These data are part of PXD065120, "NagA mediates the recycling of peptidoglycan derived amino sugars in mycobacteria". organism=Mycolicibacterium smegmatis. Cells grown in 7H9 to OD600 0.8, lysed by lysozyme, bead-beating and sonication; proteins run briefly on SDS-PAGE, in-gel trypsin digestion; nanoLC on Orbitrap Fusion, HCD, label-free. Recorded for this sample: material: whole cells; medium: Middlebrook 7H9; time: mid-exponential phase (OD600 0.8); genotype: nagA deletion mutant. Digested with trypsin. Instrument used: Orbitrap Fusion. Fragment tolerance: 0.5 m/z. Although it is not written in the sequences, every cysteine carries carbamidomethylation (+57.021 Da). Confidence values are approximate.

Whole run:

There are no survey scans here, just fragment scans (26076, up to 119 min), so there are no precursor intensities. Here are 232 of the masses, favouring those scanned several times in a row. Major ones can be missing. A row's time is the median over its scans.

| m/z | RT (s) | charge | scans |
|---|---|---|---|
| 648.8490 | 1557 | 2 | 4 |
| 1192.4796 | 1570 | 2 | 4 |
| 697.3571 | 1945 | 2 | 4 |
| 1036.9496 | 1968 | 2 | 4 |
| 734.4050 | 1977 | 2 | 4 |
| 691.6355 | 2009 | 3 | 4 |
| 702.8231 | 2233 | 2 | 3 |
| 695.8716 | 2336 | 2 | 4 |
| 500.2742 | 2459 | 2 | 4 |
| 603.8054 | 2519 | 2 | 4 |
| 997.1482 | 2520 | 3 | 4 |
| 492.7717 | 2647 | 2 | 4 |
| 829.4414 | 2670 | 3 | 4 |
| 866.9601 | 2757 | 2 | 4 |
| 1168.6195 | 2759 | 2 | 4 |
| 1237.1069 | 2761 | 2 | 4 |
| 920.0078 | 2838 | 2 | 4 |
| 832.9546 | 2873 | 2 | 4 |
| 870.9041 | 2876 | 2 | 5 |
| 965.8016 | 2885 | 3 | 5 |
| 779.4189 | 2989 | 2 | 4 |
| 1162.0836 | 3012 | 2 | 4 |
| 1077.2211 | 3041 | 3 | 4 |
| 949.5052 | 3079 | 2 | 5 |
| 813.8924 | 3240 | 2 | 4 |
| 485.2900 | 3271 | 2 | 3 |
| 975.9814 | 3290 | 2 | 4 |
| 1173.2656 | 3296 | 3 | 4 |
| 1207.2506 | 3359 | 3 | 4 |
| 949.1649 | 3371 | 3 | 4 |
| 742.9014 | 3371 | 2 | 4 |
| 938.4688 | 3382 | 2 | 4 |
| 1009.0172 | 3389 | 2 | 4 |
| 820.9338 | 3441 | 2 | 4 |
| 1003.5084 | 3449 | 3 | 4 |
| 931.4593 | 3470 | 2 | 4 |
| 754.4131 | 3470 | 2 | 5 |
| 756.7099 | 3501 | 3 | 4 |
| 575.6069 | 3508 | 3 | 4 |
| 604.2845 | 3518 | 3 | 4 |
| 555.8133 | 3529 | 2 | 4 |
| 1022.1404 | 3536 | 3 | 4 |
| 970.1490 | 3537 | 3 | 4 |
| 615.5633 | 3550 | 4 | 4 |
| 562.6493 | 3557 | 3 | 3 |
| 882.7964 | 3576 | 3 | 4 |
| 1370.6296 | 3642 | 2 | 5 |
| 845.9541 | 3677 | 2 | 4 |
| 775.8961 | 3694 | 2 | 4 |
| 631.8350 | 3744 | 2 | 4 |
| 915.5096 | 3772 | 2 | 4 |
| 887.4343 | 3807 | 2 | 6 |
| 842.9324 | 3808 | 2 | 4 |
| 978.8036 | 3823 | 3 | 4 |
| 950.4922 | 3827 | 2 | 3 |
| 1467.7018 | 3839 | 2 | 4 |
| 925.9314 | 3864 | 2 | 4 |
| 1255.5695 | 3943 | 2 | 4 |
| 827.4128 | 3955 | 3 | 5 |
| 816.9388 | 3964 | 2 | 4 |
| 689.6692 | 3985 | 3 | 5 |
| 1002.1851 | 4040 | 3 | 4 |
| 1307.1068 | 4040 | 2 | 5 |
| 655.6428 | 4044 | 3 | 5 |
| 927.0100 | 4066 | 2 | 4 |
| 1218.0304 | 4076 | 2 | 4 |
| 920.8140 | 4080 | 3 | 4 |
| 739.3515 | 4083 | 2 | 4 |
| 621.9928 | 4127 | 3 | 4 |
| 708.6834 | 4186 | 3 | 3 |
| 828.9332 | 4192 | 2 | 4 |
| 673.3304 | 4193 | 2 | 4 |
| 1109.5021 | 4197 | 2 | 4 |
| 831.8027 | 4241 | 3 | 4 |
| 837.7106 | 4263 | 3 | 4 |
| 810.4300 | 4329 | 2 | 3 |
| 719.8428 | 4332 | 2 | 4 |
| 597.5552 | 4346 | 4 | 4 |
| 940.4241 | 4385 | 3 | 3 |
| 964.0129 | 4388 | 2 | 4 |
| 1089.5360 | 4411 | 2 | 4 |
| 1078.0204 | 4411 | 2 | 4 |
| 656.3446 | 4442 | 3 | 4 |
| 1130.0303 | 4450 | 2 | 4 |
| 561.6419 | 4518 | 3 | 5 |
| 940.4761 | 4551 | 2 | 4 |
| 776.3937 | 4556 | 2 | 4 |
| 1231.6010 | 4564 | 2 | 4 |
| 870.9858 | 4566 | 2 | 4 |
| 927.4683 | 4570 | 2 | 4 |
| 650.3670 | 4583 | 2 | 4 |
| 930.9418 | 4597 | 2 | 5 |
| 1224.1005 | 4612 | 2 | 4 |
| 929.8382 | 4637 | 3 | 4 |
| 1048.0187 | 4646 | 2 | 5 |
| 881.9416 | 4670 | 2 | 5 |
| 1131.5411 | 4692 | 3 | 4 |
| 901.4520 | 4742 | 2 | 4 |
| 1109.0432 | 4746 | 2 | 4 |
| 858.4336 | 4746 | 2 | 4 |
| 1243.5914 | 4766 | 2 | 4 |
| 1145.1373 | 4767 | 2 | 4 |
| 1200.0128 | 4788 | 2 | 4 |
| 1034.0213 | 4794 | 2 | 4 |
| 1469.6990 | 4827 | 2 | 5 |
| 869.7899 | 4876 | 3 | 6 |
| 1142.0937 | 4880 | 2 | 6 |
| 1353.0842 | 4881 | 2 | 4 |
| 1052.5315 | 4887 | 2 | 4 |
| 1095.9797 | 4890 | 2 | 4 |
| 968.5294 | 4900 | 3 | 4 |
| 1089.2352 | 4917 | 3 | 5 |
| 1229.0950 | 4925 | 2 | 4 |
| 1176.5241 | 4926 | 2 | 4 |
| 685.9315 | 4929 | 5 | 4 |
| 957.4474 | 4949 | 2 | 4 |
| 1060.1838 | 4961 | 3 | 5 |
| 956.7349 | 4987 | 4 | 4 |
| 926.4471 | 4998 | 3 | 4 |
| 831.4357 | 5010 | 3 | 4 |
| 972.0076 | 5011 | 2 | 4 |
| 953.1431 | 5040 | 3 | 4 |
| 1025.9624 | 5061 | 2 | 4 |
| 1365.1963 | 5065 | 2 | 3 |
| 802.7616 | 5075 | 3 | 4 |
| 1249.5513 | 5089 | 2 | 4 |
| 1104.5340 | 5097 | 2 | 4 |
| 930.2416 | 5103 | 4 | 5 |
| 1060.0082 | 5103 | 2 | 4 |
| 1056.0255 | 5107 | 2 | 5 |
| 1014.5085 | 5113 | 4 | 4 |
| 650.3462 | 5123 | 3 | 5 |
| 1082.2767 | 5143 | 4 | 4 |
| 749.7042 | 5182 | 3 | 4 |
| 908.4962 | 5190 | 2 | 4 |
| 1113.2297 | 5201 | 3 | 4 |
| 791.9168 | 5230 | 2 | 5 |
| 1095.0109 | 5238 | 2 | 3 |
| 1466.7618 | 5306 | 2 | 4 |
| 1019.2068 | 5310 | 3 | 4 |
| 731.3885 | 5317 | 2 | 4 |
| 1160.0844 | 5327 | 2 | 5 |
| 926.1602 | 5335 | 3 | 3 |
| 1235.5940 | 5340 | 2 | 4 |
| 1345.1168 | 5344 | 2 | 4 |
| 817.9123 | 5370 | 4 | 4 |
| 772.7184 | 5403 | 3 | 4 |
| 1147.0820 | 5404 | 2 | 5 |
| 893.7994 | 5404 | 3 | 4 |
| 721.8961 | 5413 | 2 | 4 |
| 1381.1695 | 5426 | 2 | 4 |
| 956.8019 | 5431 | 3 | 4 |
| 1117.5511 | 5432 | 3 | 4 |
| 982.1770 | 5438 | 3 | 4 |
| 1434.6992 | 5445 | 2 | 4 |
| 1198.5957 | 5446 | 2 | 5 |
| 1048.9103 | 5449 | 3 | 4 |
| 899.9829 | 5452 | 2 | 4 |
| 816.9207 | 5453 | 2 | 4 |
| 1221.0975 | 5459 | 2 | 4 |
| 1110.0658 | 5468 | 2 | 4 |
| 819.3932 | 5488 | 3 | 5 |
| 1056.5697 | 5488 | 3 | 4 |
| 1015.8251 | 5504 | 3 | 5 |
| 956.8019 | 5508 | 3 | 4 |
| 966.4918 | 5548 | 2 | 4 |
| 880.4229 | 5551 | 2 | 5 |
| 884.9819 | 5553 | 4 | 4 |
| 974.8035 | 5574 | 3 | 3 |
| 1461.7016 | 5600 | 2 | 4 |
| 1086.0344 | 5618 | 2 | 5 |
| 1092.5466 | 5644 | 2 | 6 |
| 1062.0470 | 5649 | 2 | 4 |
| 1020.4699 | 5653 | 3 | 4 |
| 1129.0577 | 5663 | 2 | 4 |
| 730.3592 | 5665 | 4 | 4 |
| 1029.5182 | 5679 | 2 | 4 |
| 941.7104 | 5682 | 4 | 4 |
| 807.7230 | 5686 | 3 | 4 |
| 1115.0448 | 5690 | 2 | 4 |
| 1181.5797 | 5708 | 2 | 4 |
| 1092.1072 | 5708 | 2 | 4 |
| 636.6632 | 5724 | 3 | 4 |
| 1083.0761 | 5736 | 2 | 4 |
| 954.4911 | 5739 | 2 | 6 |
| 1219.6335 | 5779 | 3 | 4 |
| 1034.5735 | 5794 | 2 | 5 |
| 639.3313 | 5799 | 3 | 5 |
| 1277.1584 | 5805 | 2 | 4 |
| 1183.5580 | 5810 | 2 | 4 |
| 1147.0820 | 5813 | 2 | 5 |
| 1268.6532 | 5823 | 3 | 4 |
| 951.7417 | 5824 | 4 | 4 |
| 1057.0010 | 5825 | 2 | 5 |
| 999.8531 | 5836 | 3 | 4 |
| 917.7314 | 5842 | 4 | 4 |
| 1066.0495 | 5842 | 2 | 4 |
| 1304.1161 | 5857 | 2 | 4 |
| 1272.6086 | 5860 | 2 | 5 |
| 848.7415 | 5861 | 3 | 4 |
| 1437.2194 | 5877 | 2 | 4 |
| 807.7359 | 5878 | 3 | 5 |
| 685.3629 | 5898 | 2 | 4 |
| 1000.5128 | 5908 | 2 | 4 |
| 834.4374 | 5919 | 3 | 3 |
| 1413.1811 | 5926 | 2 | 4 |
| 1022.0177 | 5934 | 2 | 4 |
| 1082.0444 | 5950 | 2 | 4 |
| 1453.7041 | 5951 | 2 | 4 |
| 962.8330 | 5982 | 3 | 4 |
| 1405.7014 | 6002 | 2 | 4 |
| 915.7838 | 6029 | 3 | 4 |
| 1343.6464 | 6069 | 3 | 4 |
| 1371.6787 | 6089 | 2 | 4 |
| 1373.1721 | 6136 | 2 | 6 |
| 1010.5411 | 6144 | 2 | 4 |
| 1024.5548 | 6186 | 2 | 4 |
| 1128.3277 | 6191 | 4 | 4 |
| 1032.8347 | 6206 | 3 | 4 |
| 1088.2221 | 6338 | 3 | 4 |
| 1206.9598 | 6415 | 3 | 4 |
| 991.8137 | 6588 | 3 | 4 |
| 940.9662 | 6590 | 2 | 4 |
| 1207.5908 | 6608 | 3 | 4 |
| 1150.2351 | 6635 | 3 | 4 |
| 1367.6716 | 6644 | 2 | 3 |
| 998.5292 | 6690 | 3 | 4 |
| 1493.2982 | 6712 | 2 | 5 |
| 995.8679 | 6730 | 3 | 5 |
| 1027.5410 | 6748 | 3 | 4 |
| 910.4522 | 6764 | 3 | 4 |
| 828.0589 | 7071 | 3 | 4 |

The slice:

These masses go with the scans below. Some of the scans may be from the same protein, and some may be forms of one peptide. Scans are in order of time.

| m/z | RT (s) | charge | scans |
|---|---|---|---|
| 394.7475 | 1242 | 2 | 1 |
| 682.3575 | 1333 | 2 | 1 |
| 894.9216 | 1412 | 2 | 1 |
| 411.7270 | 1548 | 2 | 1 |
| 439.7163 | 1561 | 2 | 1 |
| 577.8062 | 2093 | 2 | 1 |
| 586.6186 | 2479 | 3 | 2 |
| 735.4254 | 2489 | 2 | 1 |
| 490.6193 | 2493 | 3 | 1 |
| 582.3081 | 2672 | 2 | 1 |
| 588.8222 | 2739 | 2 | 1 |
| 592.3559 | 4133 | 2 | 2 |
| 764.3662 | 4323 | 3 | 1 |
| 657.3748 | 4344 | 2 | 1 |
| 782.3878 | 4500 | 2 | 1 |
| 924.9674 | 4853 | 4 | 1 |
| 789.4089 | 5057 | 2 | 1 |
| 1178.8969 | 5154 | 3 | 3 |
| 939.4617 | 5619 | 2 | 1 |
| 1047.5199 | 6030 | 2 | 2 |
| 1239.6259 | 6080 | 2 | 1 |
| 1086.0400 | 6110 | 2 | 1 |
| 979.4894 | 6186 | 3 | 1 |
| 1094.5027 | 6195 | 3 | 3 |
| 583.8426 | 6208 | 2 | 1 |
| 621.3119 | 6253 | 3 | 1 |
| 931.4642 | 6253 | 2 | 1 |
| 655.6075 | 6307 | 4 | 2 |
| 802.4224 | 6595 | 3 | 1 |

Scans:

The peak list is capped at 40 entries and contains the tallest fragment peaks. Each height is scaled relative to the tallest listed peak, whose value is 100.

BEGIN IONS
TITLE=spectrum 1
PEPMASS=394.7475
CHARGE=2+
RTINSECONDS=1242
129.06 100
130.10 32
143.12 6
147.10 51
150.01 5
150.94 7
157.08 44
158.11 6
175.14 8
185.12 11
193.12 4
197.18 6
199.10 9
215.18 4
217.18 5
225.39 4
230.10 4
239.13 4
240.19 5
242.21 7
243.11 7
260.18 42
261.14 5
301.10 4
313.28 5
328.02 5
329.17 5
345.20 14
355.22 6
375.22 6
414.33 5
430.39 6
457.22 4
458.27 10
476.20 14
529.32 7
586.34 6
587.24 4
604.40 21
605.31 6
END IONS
First choice: ALKTDIK [very strong]
Fragment ions: 129.06: y1-H2O, 147.10: y1, 157.08: a2, 185.12: b2, 242.21: y2-H2O, 243.11: y2-NH3, 260.18: y2, 313.28: b3, 375.22: y3, 414.33: b4, 458.27: y4-H2O, 476.20: y4, 529.32: b5, 586.34: y5-H2O, 604.40: y5, 605.31: y5 M+1

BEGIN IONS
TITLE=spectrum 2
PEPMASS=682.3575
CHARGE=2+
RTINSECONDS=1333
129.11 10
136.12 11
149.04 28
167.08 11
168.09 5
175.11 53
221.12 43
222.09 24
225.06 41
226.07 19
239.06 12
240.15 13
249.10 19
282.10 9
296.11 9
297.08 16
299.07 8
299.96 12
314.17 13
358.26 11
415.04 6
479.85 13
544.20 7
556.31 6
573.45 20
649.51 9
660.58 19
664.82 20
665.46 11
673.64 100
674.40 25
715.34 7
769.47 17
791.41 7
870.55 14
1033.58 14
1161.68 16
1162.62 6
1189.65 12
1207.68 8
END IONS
First choice: QGQYTGRPSTLR [strong]
Fragment ions: 136.12: Imm-Y, 175.11: y1, 296.11: b3-H2O, 297.08: b3-NH3, 314.17: b3, 556.31: y5-NH3, 573.45: y5, 673.64: prec-H2O^2, 769.47: y7-NH3, 791.41: b7, 870.55: b8-H2O or y8-NH3, 1033.58: y9-NH3, 1161.68: y10-NH3 or a11, 1189.65: b11

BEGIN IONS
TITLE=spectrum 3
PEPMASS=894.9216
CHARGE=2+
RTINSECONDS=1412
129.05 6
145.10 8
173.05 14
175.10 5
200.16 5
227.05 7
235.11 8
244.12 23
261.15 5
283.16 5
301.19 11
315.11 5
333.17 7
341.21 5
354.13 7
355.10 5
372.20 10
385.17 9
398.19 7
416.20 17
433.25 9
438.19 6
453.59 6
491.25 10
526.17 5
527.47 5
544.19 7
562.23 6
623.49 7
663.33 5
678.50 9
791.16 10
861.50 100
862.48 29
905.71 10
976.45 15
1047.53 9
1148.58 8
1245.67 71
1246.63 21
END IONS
First choice: TAQDQPTADPTTAGTTGR [very strong]
Fragment ions: 145.10: a2, 173.05: b2, 175.10: y1, 283.16: b3-H2O, 301.19: b3, 315.11: y3-H2O, 333.17: y3, 398.19: b4-H2O, 416.20: b4, 491.25: y5, 526.17: b5-H2O, 544.19: b5, 562.23: y6, 663.33: y7, 678.50: y14-H2O^2, 861.50: y9, 862.48: y9 M+1, 976.45: y10, 1047.53: y11, 1148.58: y12, 1245.67: y13, 1246.63: y13 M+1

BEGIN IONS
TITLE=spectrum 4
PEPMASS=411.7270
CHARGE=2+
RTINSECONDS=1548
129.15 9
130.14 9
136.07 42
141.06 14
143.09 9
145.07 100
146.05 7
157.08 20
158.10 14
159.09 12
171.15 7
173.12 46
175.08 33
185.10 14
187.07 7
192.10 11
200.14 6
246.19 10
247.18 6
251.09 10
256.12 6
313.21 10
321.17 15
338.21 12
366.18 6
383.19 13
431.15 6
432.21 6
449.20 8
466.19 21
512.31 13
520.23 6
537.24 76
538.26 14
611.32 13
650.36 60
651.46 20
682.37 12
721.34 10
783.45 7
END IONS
First choice: LATYAQR [moderate]
Fragment ions: 136.07: Imm-Y, 157.08: a2 or y1-H2O, 175.08: y1, 185.10: b2, 431.15: b4-H2O, 449.20: b4, 537.24: y4, 538.26: y4 M+1

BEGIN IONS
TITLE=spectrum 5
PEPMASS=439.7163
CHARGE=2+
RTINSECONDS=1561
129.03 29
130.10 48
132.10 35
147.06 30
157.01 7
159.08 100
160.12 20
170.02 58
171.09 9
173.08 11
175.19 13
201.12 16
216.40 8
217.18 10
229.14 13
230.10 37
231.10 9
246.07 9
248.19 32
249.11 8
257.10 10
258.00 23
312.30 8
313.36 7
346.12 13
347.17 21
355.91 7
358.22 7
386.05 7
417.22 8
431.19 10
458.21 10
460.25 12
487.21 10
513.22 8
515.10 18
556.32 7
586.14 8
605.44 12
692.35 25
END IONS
First choice: WSEEVTK [very strong]
Fragment ions: 129.03: y1-H2O, 130.10: y1-NH3, 147.06: y1, 246.07: a2, 248.19: y2, 347.17: y3, 605.44: y5, 692.35: y6

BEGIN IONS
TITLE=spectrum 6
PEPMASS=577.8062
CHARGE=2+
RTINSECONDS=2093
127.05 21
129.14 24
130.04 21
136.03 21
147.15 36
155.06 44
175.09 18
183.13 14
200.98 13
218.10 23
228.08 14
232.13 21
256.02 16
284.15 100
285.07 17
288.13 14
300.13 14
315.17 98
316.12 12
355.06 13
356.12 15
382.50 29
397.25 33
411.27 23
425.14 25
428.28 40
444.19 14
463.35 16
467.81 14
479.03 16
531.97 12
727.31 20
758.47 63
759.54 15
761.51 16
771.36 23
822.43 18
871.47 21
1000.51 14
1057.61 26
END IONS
First choice: PGELGGTDLPAK [very strong]
Fragment ions: 127.05: a2, 129.14: y1-H2O, 147.15: y1, 155.06: b2, 218.10: y2, 256.02: a3, 284.15: b3, 315.17: y3, 397.25: b4, 411.27: y4-NH3, 428.28: y4, 727.31: b8, 758.47: y8, 759.54: y8 M+1, 822.43: b9-H2O, 871.47: y9, 1000.51: y10, 1057.61: y11

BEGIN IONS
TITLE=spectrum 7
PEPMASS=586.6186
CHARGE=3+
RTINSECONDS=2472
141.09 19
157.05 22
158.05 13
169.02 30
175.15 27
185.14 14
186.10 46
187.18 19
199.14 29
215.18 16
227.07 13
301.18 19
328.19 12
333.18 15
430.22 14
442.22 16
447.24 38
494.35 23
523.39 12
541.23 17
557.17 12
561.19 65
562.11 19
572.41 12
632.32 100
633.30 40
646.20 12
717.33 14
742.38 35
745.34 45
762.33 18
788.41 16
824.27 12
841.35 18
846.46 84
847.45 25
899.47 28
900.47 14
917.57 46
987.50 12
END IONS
First choice: ANDPTENVATIANNGTR [very strong]
Fragment ions: 157.05: y1-H2O, 175.15: y1, 186.10: b2, 301.18: b3, 333.18: y3, 430.22: y4-NH3, 447.24: y4, 561.19: y5, 562.11: y5 M+1, 632.32: y6, 633.30: y6 M+1, 745.34: y7, 841.35: b8, 846.46: y8, 847.45: y8 M+1, 899.47: y9-H2O, 900.47: y9-H2O M+1, 917.57: y9

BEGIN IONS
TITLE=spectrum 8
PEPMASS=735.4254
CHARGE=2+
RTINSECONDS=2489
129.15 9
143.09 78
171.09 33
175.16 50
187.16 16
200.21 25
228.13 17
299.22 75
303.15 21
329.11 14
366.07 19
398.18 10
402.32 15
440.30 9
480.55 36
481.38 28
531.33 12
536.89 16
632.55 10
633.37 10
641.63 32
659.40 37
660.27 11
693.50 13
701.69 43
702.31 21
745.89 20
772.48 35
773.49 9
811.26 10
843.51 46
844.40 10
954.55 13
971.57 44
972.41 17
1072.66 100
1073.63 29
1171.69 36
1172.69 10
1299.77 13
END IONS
First choice: GIQVTQAIQEVKR [very strong]
Fragment ions: 143.09: a2, 171.09: b2, 175.16: y1, 299.22: b3, 303.15: y2, 398.18: b4, 402.32: y3, 531.33: y4, 536.89: y9^2, 659.40: y5, 660.27: y5 M+1, 772.48: y6, 773.49: y6 M+1, 843.51: y7, 844.40: y7 M+1, 954.55: y8-NH3, 971.57: y8, 972.41: y8 M+1, 1072.66: y9, 1073.63: y9 M+1, 1171.69: y10, 1172.69: y10 M+1, 1299.77: y11

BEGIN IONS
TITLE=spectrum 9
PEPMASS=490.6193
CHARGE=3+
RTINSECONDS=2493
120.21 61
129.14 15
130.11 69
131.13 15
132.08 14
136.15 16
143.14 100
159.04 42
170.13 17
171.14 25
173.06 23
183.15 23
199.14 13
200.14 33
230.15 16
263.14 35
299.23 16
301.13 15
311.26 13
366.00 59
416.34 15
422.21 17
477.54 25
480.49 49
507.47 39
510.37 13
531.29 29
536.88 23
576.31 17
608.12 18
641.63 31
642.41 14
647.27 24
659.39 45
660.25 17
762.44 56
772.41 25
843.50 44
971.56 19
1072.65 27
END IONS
Same neutral mass as scan 8, in a different charge state and at about the same time. Recurring here: scan 8's b3, y4, y5, y6, y7, y8, y9 and y9^2.
First choice: GIQVTQAIQEVKR [very strong]
Fragment ions: 143.14: a2, 171.14: b2, 299.23: b3, 422.21: y7^2, 531.29: y4, 536.88: y9^2, 659.39: y5, 660.25: y5 M+1, 772.41: y6, 843.50: y7, 971.56: y8, 1072.65: y9

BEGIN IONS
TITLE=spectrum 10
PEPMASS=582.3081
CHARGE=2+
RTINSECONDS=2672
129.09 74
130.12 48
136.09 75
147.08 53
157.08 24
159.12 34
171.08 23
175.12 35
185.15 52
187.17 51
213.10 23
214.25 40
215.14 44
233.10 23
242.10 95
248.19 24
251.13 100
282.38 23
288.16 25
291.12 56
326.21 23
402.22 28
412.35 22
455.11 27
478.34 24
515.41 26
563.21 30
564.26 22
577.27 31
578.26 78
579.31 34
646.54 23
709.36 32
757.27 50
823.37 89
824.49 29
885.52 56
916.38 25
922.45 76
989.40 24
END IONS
First choice: GAIVNMSSISGK [very strong]
Fragment ions: 129.09: b2 or y1-H2O, 147.08: y1, 214.25: a3, 242.10: b3, 291.12: y3, 412.35: y8^2, 455.11: b5, 578.26: y6, 579.31: y6 M+1, 709.36: y7, 823.37: y8, 824.49: y8 M+1, 922.45: y9

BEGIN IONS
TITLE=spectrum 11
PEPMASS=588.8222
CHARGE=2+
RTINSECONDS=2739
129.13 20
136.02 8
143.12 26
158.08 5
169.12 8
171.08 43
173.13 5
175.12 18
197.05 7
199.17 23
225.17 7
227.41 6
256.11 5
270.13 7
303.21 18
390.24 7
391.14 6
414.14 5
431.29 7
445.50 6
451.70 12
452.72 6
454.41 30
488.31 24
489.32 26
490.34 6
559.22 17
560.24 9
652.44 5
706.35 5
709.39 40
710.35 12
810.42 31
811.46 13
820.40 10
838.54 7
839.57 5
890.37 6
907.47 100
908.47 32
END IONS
First choice: GLVPTGYVSQR [very strong]
Fragment ions: 136.02: Imm-Y, 143.12: a2, 158.08: y1-NH3, 171.08: b2, 175.12: y1, 270.13: b3, 303.21: y2, 390.24: y3, 454.41: y8^2, 489.32: y4, 490.34: y4 M+1, 652.44: y5, 709.39: y6, 710.35: y6 M+1, 810.42: y7, 811.46: y7 M+1, 890.37: y8-NH3, 907.47: y8, 908.47: y8 M+1

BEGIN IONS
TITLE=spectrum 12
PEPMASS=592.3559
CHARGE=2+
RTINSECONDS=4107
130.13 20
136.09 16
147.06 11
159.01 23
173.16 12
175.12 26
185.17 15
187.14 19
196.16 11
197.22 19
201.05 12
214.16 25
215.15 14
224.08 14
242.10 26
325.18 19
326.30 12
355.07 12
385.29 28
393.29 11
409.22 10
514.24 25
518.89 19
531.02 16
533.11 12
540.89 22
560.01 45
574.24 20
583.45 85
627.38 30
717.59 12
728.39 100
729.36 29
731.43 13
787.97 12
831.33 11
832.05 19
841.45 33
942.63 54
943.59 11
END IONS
First choice: QLTITIEPIR [very strong]
Fragment ions: 175.12: y1, 214.16: a2, 224.08: b2-H2O, 242.10: b2, 325.18: b3-H2O, 385.29: y3, 514.24: y4, 583.45: prec-H2O^2, 627.38: y5, 728.39: y6, 729.36: y6 M+1, 841.45: y7, 942.63: y8, 943.59: y8 M+1

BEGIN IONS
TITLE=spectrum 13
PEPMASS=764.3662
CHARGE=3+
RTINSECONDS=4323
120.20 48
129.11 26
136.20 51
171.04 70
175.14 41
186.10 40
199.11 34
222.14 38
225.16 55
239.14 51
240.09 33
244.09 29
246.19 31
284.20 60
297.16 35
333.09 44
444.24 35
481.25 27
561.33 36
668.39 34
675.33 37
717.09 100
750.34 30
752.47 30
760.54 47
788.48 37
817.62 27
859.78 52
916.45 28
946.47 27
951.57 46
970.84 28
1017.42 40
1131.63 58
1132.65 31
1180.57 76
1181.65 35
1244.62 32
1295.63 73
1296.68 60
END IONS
First choice: FGQQIVVSHDGGDYLNWEAR [very strong]
Fragment ions: 120.20: Imm-F, 136.20: Imm-Y, 175.14: y1, 246.19: y2, 333.09: b3, 444.24: b4-NH3, 561.33: y4, 675.33: y5, 717.09: y12^2, 752.47: b14^2, 760.54: y13^2, 788.48: y6, 859.78: y15^2, 951.57: y7, 1180.57: y10, 1181.65: y10 M+1, 1295.63: y11, 1296.68: y11 M+1

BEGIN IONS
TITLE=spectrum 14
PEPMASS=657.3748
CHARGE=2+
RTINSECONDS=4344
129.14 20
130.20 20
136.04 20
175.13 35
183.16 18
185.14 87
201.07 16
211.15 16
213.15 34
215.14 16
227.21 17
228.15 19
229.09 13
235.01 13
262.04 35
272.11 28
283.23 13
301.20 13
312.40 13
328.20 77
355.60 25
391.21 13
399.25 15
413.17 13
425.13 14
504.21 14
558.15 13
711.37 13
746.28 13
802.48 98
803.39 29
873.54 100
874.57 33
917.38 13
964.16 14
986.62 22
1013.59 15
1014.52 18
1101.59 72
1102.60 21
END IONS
First choice: LVDIAGQIIESR [very strong]
Fragment ions: 175.13: y1, 185.14: a2, 213.15: b2, 262.04: y2, 328.20: b3, 391.21: y3, 504.21: y4, 802.48: y7, 803.39: y7 M+1, 873.54: y8, 874.57: y8 M+1, 986.62: y9, 1101.59: y10, 1102.60: y10 M+1

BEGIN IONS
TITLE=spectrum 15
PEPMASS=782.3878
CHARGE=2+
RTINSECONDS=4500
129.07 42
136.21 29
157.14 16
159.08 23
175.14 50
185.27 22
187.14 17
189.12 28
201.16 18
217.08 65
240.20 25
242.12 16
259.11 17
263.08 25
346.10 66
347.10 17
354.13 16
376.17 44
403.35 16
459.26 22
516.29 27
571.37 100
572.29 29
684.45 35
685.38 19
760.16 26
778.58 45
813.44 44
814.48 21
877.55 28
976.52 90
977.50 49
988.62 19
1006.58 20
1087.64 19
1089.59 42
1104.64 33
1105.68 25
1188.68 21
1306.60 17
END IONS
First choice: M(ox)DLVTLDDISGAAAR [strong]; or SEELQYELPGLER selected as M+1 [very weak]
Fragment ions for the leading candidate: 157.14: y1-H2O, 175.14: y1, 263.08: b2, 376.17: b3, 988.62: y10, 1089.59: y11, 1188.68: y12

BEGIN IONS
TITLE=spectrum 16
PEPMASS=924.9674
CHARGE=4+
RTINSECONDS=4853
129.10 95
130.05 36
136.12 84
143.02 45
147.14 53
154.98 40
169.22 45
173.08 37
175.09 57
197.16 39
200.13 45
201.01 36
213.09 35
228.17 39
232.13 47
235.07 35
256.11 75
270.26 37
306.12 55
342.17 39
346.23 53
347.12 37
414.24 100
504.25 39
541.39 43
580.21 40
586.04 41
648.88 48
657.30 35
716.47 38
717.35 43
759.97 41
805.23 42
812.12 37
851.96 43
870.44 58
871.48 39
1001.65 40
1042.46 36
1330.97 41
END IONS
First choice: GVVAYSSGNHAQAVAYAAAAYGVPAHIVMPEETPAVK [weak]
Fragment ions: 129.10: a2 or y1-H2O, 136.12: Imm-Y, 147.14: y1, 228.17: a3 or y2-H2O, 256.11: b3, 414.24: y4, 759.97: y14^2, 870.44: y8, 871.48: y8 M+1, 1001.65: y9

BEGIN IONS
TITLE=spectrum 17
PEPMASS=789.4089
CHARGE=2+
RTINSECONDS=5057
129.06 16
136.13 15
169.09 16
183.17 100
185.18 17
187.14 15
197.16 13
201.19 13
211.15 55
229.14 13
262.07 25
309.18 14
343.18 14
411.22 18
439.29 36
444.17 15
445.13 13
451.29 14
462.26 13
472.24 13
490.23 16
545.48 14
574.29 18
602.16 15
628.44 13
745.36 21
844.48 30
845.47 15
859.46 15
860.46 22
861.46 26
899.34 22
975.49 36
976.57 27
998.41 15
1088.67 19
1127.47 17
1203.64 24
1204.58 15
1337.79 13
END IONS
First choice: FGGLDIMVNNAGITR [strong]
Fragment ions: 187.14: b2-H2O, 262.07: b3, 462.26: a5, 472.24: b5-H2O, 490.23: b5, 745.36: y7, 844.48: y8, 845.47: y8 M+1, 975.49: y9, 976.57: y9 M+1, 1088.67: y10, 1203.64: y11, 1204.58: y11 M+1

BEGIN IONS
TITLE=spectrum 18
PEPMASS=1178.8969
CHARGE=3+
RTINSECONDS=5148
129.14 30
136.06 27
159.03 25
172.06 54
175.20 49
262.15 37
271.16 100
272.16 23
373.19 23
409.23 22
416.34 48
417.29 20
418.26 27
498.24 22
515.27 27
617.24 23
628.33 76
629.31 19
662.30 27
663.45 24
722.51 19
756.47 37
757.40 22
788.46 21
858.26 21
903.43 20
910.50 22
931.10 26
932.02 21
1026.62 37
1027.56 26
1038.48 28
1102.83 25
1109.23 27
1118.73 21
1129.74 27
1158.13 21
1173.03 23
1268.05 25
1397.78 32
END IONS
First choice: NGVFNFPQSGTHNWAYWGQQLQAM(ox)KPDLQR [strong]
Fragment ions: 136.06: Imm-Y, 159.03: Imm-W, 172.06: b2, 175.20: y1, 271.16: b3, 416.34: y3, 418.26: b4, 515.27: b5-NH3, 628.33: y5, 629.31: y5 M+1, 662.30: b6-NH3, 756.47: y6, 757.40: y6 M+1, 858.26: y14^2, 903.43: y7, 1173.03: prec-H2O^3

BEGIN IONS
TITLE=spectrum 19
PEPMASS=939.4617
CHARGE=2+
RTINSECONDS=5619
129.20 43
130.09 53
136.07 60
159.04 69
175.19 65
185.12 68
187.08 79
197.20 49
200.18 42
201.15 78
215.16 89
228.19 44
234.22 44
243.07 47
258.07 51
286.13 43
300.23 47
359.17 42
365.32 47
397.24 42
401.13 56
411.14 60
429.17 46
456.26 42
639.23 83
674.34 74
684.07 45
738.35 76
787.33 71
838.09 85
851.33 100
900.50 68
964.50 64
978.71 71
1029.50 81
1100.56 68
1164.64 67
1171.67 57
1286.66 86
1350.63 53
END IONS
First choice: ELADVDAAELIVTDTM(ox)R [very strong]
Fragment ions: 175.19: y1, 215.16: a2, 243.07: b2, 286.13: a3, 411.14: b4-H2O, 429.17: b4, 639.23: y5, 738.35: y6, 851.33: y7, 964.50: y8, 1164.64: y10, 1350.63: y12

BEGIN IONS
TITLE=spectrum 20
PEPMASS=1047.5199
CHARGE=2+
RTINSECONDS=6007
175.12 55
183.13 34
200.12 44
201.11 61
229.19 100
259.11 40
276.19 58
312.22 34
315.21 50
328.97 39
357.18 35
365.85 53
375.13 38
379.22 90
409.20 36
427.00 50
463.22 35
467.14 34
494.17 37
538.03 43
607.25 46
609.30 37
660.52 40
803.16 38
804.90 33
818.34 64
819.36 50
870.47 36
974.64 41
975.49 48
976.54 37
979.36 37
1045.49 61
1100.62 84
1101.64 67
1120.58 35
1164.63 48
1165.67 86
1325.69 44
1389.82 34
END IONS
First choice: VEFQSGGPGAPALYLLDGM(ox)R [strong]
Fragment ions: 175.12: y1, 201.11: a2, 229.19: b2, 379.22: y3, 494.17: y4, 607.25: y5, 1164.63: y10, 1389.82: y13

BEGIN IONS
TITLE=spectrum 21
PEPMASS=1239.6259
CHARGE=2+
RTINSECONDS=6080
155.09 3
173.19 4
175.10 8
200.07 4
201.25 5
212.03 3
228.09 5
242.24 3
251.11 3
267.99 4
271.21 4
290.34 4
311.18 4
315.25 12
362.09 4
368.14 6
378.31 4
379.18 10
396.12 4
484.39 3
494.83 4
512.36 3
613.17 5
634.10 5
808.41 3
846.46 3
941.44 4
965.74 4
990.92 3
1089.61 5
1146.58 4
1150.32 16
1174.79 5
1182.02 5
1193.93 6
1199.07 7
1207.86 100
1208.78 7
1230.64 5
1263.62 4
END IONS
First choice: DIRVEFQSGGPGAPALYLLDGM(ox)R [strong]
Fragment ions: 175.10: y1, 201.25: a2, 362.09: y3-NH3, 368.14: b3-NH3, 379.18: y3, 484.39: b4, 1089.61: b10, 1146.58: y10-H2O, 1182.02: y22^2, 1230.64: prec-H2O^2

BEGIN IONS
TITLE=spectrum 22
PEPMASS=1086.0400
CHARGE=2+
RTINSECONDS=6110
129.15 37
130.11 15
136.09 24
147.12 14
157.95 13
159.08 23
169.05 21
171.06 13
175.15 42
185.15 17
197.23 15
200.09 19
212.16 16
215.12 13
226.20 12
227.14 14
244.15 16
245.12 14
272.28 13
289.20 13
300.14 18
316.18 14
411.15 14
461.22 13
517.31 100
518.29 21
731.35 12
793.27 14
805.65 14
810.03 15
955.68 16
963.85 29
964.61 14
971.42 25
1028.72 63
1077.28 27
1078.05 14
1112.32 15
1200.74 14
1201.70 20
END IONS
First choice: DEAAAERLDILNEVDGVWR [strong]
Fragment ions: 159.08: Imm-W, 175.15: y1, 227.14: b2-H2O, 316.18: b3, 517.31: y4, 518.29: y4 M+1, 731.35: y6, 793.27: y13^2, 971.42: b9, 1028.72: y18^2, 1077.28: prec-H2O^2, 1200.74: y10

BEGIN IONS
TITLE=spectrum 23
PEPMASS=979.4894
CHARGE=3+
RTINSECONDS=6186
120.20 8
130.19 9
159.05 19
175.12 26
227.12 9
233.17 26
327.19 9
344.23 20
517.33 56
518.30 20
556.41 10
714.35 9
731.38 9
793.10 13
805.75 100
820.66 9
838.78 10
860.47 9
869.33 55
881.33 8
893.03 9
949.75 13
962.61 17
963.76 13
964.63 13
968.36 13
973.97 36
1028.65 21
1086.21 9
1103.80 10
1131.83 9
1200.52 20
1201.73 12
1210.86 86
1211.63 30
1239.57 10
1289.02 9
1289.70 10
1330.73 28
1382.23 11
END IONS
Relative to scan 22, the neutral mass is about 765.38 Da heavier. Recurring here: that scan's y1, y4, y6, y10, y13^2 and y18^2.
First choice: FIFDSRDEAAAERLDILNEVDGVWR [very strong]
Fragment ions: 159.05: Imm-W, 175.12: y1, 233.17: a2, 344.23: y2-NH3, 517.33: y4, 518.30: y4 M+1, 714.35: y6-NH3, 731.38: y6, 793.10: y13^2, 805.75: y21^3, 860.47: y7, 869.33: b15^2, 881.33: b7, 893.03: y15^2 or y23^3, 1028.65: y18^2, 1086.21: y19^2, 1103.80: b19^2, 1200.52: y10, 1210.86: b21^2, 1239.57: b22^2, 1289.02: b23^2

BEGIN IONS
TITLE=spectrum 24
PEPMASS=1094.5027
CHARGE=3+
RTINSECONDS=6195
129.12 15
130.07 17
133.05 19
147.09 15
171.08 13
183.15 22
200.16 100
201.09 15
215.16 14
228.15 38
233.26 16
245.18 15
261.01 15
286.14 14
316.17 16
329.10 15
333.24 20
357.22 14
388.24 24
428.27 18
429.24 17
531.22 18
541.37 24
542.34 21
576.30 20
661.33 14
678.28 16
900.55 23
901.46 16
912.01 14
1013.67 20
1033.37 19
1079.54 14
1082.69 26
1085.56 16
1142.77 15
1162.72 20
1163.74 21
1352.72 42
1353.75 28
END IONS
First choice: NICTNDDGEVVLEAYTTLMGHEGDNSISVK [strong]
Fragment ions: 129.12: y1-H2O, 130.07: y1-NH3, 147.09: y1, 200.16: a2, 228.15: b2, 245.18: b4^2, 316.17: y3-NH3, 333.24: y3, 388.24: b3, 428.27: y4-H2O, 912.01: y17^2, 1033.37: y19^2, 1082.69: y20^2, 1085.56: y10, 1142.77: y11

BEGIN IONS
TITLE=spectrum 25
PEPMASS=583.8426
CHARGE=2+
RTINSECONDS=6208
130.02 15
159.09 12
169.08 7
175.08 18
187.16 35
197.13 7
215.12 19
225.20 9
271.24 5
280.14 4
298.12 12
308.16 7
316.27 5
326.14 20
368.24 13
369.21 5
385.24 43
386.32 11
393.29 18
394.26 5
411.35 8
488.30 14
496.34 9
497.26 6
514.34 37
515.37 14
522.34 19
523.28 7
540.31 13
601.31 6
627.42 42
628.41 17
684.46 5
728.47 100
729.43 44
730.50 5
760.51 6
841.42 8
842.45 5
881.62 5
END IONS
Compared with scan 12, the neutral mass is about 17.03 Da lighter. Recurring here: that scan's y1, y3, y4, y5, y6 and y7. Shifted by that mass: scan 12's b2 to 225.20.
First choice: (pyro)-QLTITIEPIR [very strong]
Fragment ions: 175.08: y1, 197.13: a2, 225.20: b2, 271.24: y2-NH3, 298.12: a3, 308.16: b3-H2O, 326.14: b3, 368.24: y3-NH3, 369.21: y3-NH3 M+1, 385.24: y3, 386.32: y3 M+1, 411.35: a4, 496.34: y4-H2O, 514.34: y4, 515.37: y4 M+1, 522.34: b5-H2O, 540.31: b5, 627.42: y5, 628.41: y5 M+1, 728.47: y6, 729.43: y6 M+1, 841.42: y7, 842.45: y7 M+1

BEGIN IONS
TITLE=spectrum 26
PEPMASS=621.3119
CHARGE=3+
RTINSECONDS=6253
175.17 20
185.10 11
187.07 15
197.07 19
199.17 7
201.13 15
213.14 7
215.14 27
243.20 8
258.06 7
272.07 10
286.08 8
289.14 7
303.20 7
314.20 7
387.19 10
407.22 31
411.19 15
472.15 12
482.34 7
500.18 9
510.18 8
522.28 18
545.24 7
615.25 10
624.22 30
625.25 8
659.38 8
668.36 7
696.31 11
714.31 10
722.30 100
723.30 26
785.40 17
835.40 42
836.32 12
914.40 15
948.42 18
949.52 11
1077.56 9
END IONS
Compared with scan 19, this peptide measures about 15.99 Da lighter. Shared peaks include that scan's b2 and y1. Shifted by that mass: scan 19's y6 to 722.30, y7 to 835.40, y8 to 948.42.
First choice: ELADVDAAELIVTDTMR [very strong]
Fragment ions: 175.17: y1, 215.14: a2, 243.20: b2, 286.08: a3, 289.14: y2-NH3, 314.20: b3, 407.22: y3, 411.19: b4-H2O, 510.18: b5-H2O, 522.28: y4, 696.31: b7-H2O, 714.31: b7, 722.30: y6, 723.30: y6 M+1, 785.40: b8, 835.40: y7, 836.32: y7 M+1, 914.40: b9, 948.42: y8, 949.52: y8 M+1, 1077.56: y9

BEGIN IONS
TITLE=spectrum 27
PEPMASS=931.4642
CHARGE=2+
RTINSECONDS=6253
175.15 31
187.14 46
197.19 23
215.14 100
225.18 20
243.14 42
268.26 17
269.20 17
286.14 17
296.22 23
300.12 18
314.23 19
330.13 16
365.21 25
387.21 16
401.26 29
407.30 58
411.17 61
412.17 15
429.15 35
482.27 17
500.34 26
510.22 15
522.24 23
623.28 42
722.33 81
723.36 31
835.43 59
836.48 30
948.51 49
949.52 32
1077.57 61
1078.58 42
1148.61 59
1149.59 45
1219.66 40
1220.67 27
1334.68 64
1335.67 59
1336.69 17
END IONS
Same neutral mass as scan 26, in a different charge state and at about the same time. Shared peaks include that scan's b3, y1, y3, y4, y6, y7, y8 and y9.
First choice: ELADVDAAELIVTDTMR [very strong]
Fragment ions: 175.15: y1, 215.14: a2, 225.18: b2-H2O, 243.14: b2, 286.14: a3, 296.22: b3-H2O, 314.23: b3, 401.26: a4, 407.30: y3, 411.17: b4-H2O, 412.17: b4-H2O M+1, 429.15: b4, 500.34: a5, 510.22: b5-H2O, 522.24: y4, 623.28: y5, 722.33: y6, 723.36: y6 M+1, 835.43: y7, 836.48: y7 M+1, 948.51: y8, 949.52: y8 M+1, 1077.57: y9, 1078.58: y9 M+1, 1148.61: y10, 1149.59: y10 M+1, 1219.66: y11, 1220.67: y11 M+1, 1334.68: y12, 1335.67: y12 M+1

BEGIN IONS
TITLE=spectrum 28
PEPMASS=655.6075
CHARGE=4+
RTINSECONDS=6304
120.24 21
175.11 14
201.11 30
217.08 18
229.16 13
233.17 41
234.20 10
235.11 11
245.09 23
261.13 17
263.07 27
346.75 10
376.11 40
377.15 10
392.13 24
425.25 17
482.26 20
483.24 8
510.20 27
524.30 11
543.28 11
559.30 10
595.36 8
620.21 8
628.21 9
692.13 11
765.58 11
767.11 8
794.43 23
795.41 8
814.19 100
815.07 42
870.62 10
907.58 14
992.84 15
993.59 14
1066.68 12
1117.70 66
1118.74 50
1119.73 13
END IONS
First choice: IFDLFDELPFAGHPIIGAAAVLHR [very strong]
Fragment ions: 175.11: y1, 233.17: a2, 261.13: b2, 376.11: b3, 377.15: b3 M+1, 425.25: y3, 524.30: y4, 543.28: y16^3, 559.30: y11^2, 595.36: y5, 628.21: y12^2, 692.13: y14^2, 765.58: y15^2, 794.43: y8, 795.41: y8 M+1, 814.19: y16^2, 870.62: y17^2, 907.58: y9, 992.84: y19^2, 993.59: b8, 1117.70: y11, 1118.74: y11 M+1

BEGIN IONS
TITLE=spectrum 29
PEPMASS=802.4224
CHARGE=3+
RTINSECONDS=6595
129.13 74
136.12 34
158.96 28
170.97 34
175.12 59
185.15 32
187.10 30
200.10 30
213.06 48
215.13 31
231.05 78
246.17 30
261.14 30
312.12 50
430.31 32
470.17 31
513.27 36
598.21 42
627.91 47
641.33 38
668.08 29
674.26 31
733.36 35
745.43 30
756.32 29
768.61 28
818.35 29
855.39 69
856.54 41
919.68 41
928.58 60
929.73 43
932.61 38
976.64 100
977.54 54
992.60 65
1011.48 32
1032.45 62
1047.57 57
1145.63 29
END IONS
First choice: DVKPTGSAVVGLSM(ox)AGSSALMLAAR [very strong]
Fragment ions: 158.96: y3^2, 175.12: y1, 187.10: a2, 215.13: b2, 246.17: y2, 430.31: y4, 598.21: b6 or y12^2, 641.33: y13^2, 674.26: y6, 745.43: y7, 756.32: b8, 855.39: b9, 856.54: b9 M+1, 919.68: y9, 976.64: y10, 977.54: y10 M+1, 1011.48: b11, 1032.45: y22^2, 1047.57: y11, 1145.63: y24^2

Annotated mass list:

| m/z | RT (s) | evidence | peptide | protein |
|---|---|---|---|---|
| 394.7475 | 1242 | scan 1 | ALKTDIK | UPF0336 protein MSMEI_1304 (I7FFY1) |
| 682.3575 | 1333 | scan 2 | QGQYTGRPSTLR | Phenazine biosynthesis protein PhzF (I7GGP2) |
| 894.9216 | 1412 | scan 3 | TAQDQPTADPTTAGTTGR | Polyphosphate glucokinase (A0QW03) |
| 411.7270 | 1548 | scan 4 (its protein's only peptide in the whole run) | LATYAQR (uncertain) | GntR family transcriptional regulator (I7FFX7), if the peptide is right (rests on one peptide) |
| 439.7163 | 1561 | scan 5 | WSEEVTK | Polyphosphate glucokinase (A0QW03) |
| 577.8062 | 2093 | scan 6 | PGELGGTDLPAK | Esterase (I7GFQ8) |
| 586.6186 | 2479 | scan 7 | ANDPTENVATIANNGTR | Esterase (I7GFQ8) |
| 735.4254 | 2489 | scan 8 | GIQVTQAIQEVKR | sdhB |
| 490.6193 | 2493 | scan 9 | GIQVTQAIQEVKR | sdhB |
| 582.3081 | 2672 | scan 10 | GAIVNMSSISGK | fabG2 |
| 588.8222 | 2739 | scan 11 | GLVPTGYVSQR | Cytokinin riboside 5'-monophosphate phosphoribohydrolase (A0R2E9) |
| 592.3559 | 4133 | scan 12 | QLTITIEPIR | sdhB |
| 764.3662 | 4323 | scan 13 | FGQQIVVSHDGGDYLNWEAR | MSMEG_5792 |
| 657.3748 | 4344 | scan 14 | LVDIAGQIIESR | Response regulator receiver and ANTAR domain protein (I7FNX5) |
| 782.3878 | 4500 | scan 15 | M(ox)DLVTLDDISGAAAR | threonine ammonia-lyase (A0QY48) |
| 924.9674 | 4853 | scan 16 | GVVAYSSGNHAQAVAYAAAAYGVPAHIVMPEETPAVK (uncertain) | threonine ammonia-lyase (A0QY48), if the peptide is right |
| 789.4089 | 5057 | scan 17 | FGGLDIMVNNAGITR | fabG2 |
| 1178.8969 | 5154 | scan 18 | NGVFNFPQSGTHNWAYWGQQLQAM(ox)KPDLQR | Esterase (I7GFQ8) |
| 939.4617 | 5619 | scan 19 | ELADVDAAELIVTDTM(ox)R | Cytokinin riboside 5'-monophosphate phosphoribohydrolase (A0R2E9) |
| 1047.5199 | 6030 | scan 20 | VEFQSGGPGAPALYLLDGM(ox)R | Esterase (I7GFQ8) |
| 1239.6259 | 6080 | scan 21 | DIRVEFQSGGPGAPALYLLDGM(ox)R | Esterase (I7GFQ8) |
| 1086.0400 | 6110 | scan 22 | DEAAAERLDILNEVDGVWR | sdhB |
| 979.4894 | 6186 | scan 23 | FIFDSRDEAAAERLDILNEVDGVWR | sdhB |
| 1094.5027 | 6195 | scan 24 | NICTNDDGEVVLEAYTTLMGHEGDNSISVK | UPF0336 protein MSMEI_1304 (I7FFY1) |
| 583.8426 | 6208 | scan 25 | (pyro)-QLTITIEPIR | sdhB |
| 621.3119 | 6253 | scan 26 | ELADVDAAELIVTDTMR | Cytokinin riboside 5'-monophosphate phosphoribohydrolase (A0R2E9) |
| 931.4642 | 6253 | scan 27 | ELADVDAAELIVTDTMR | Cytokinin riboside 5'-monophosphate phosphoribohydrolase (A0R2E9) |
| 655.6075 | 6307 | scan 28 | IFDLFDELPFAGHPIIGAAAVLHR | Phenazine biosynthesis protein PhzF (I7GGP2) |
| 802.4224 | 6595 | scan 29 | DVKPTGSAVVGLSM(ox)AGSSALMLAAR | Esterase (I7GFQ8) |

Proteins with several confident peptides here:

- Scans 1 and 24: 2 peptides of UPF0336 protein MSMEI_1304 (MSMEI_1304, I7FFY1). These scans cover residues 2-8 and 125-154 of its 169 residues.
- Scans 2 and 28: 2 peptides of Phenazine biosynthesis protein PhzF (MSMEI_6598, I7GGP2). These scans cover residues 63-86 and 245-256 of its 290 residues.
- Scans 3 and 5: 2 peptides of Polyphosphate glucokinase (MSMEG_2760, A0QW03). These scans cover residues 2-19 and 199-205 of its 272 residues.
- Scans 6, 7, 18, 20, 21 and 29: 6 peptides of Esterase (MSMEI_6230, I7GFQ8). These scans cover residues 64-86, 159-183, 237-253, 263-274 and 298-327 of its 335 residues.
- Scans 8, 9, 12, 22, 23 and 25: 4 peptides of succinate dehydrogenase (sdhB, I7G4J1). These scans cover residues 112-121, 205-229 and 243-255 of its 261 residues.
- Scans 10 and 17: 2 peptides of 3-oxoacyl-acyl-carrier protein reductase fabG2 (fabG2, I7G7I4). These scans cover residues 80-94 and 134-145 of its 246 residues.
- Scans 11, 19, 26 and 27: 2 peptides of Cytokinin riboside 5'-monophosphate phosphoribohydrolase (MSMEG_5087, A0R2E9). These scans cover residues 87-103 and 163-173 of its 194 residues.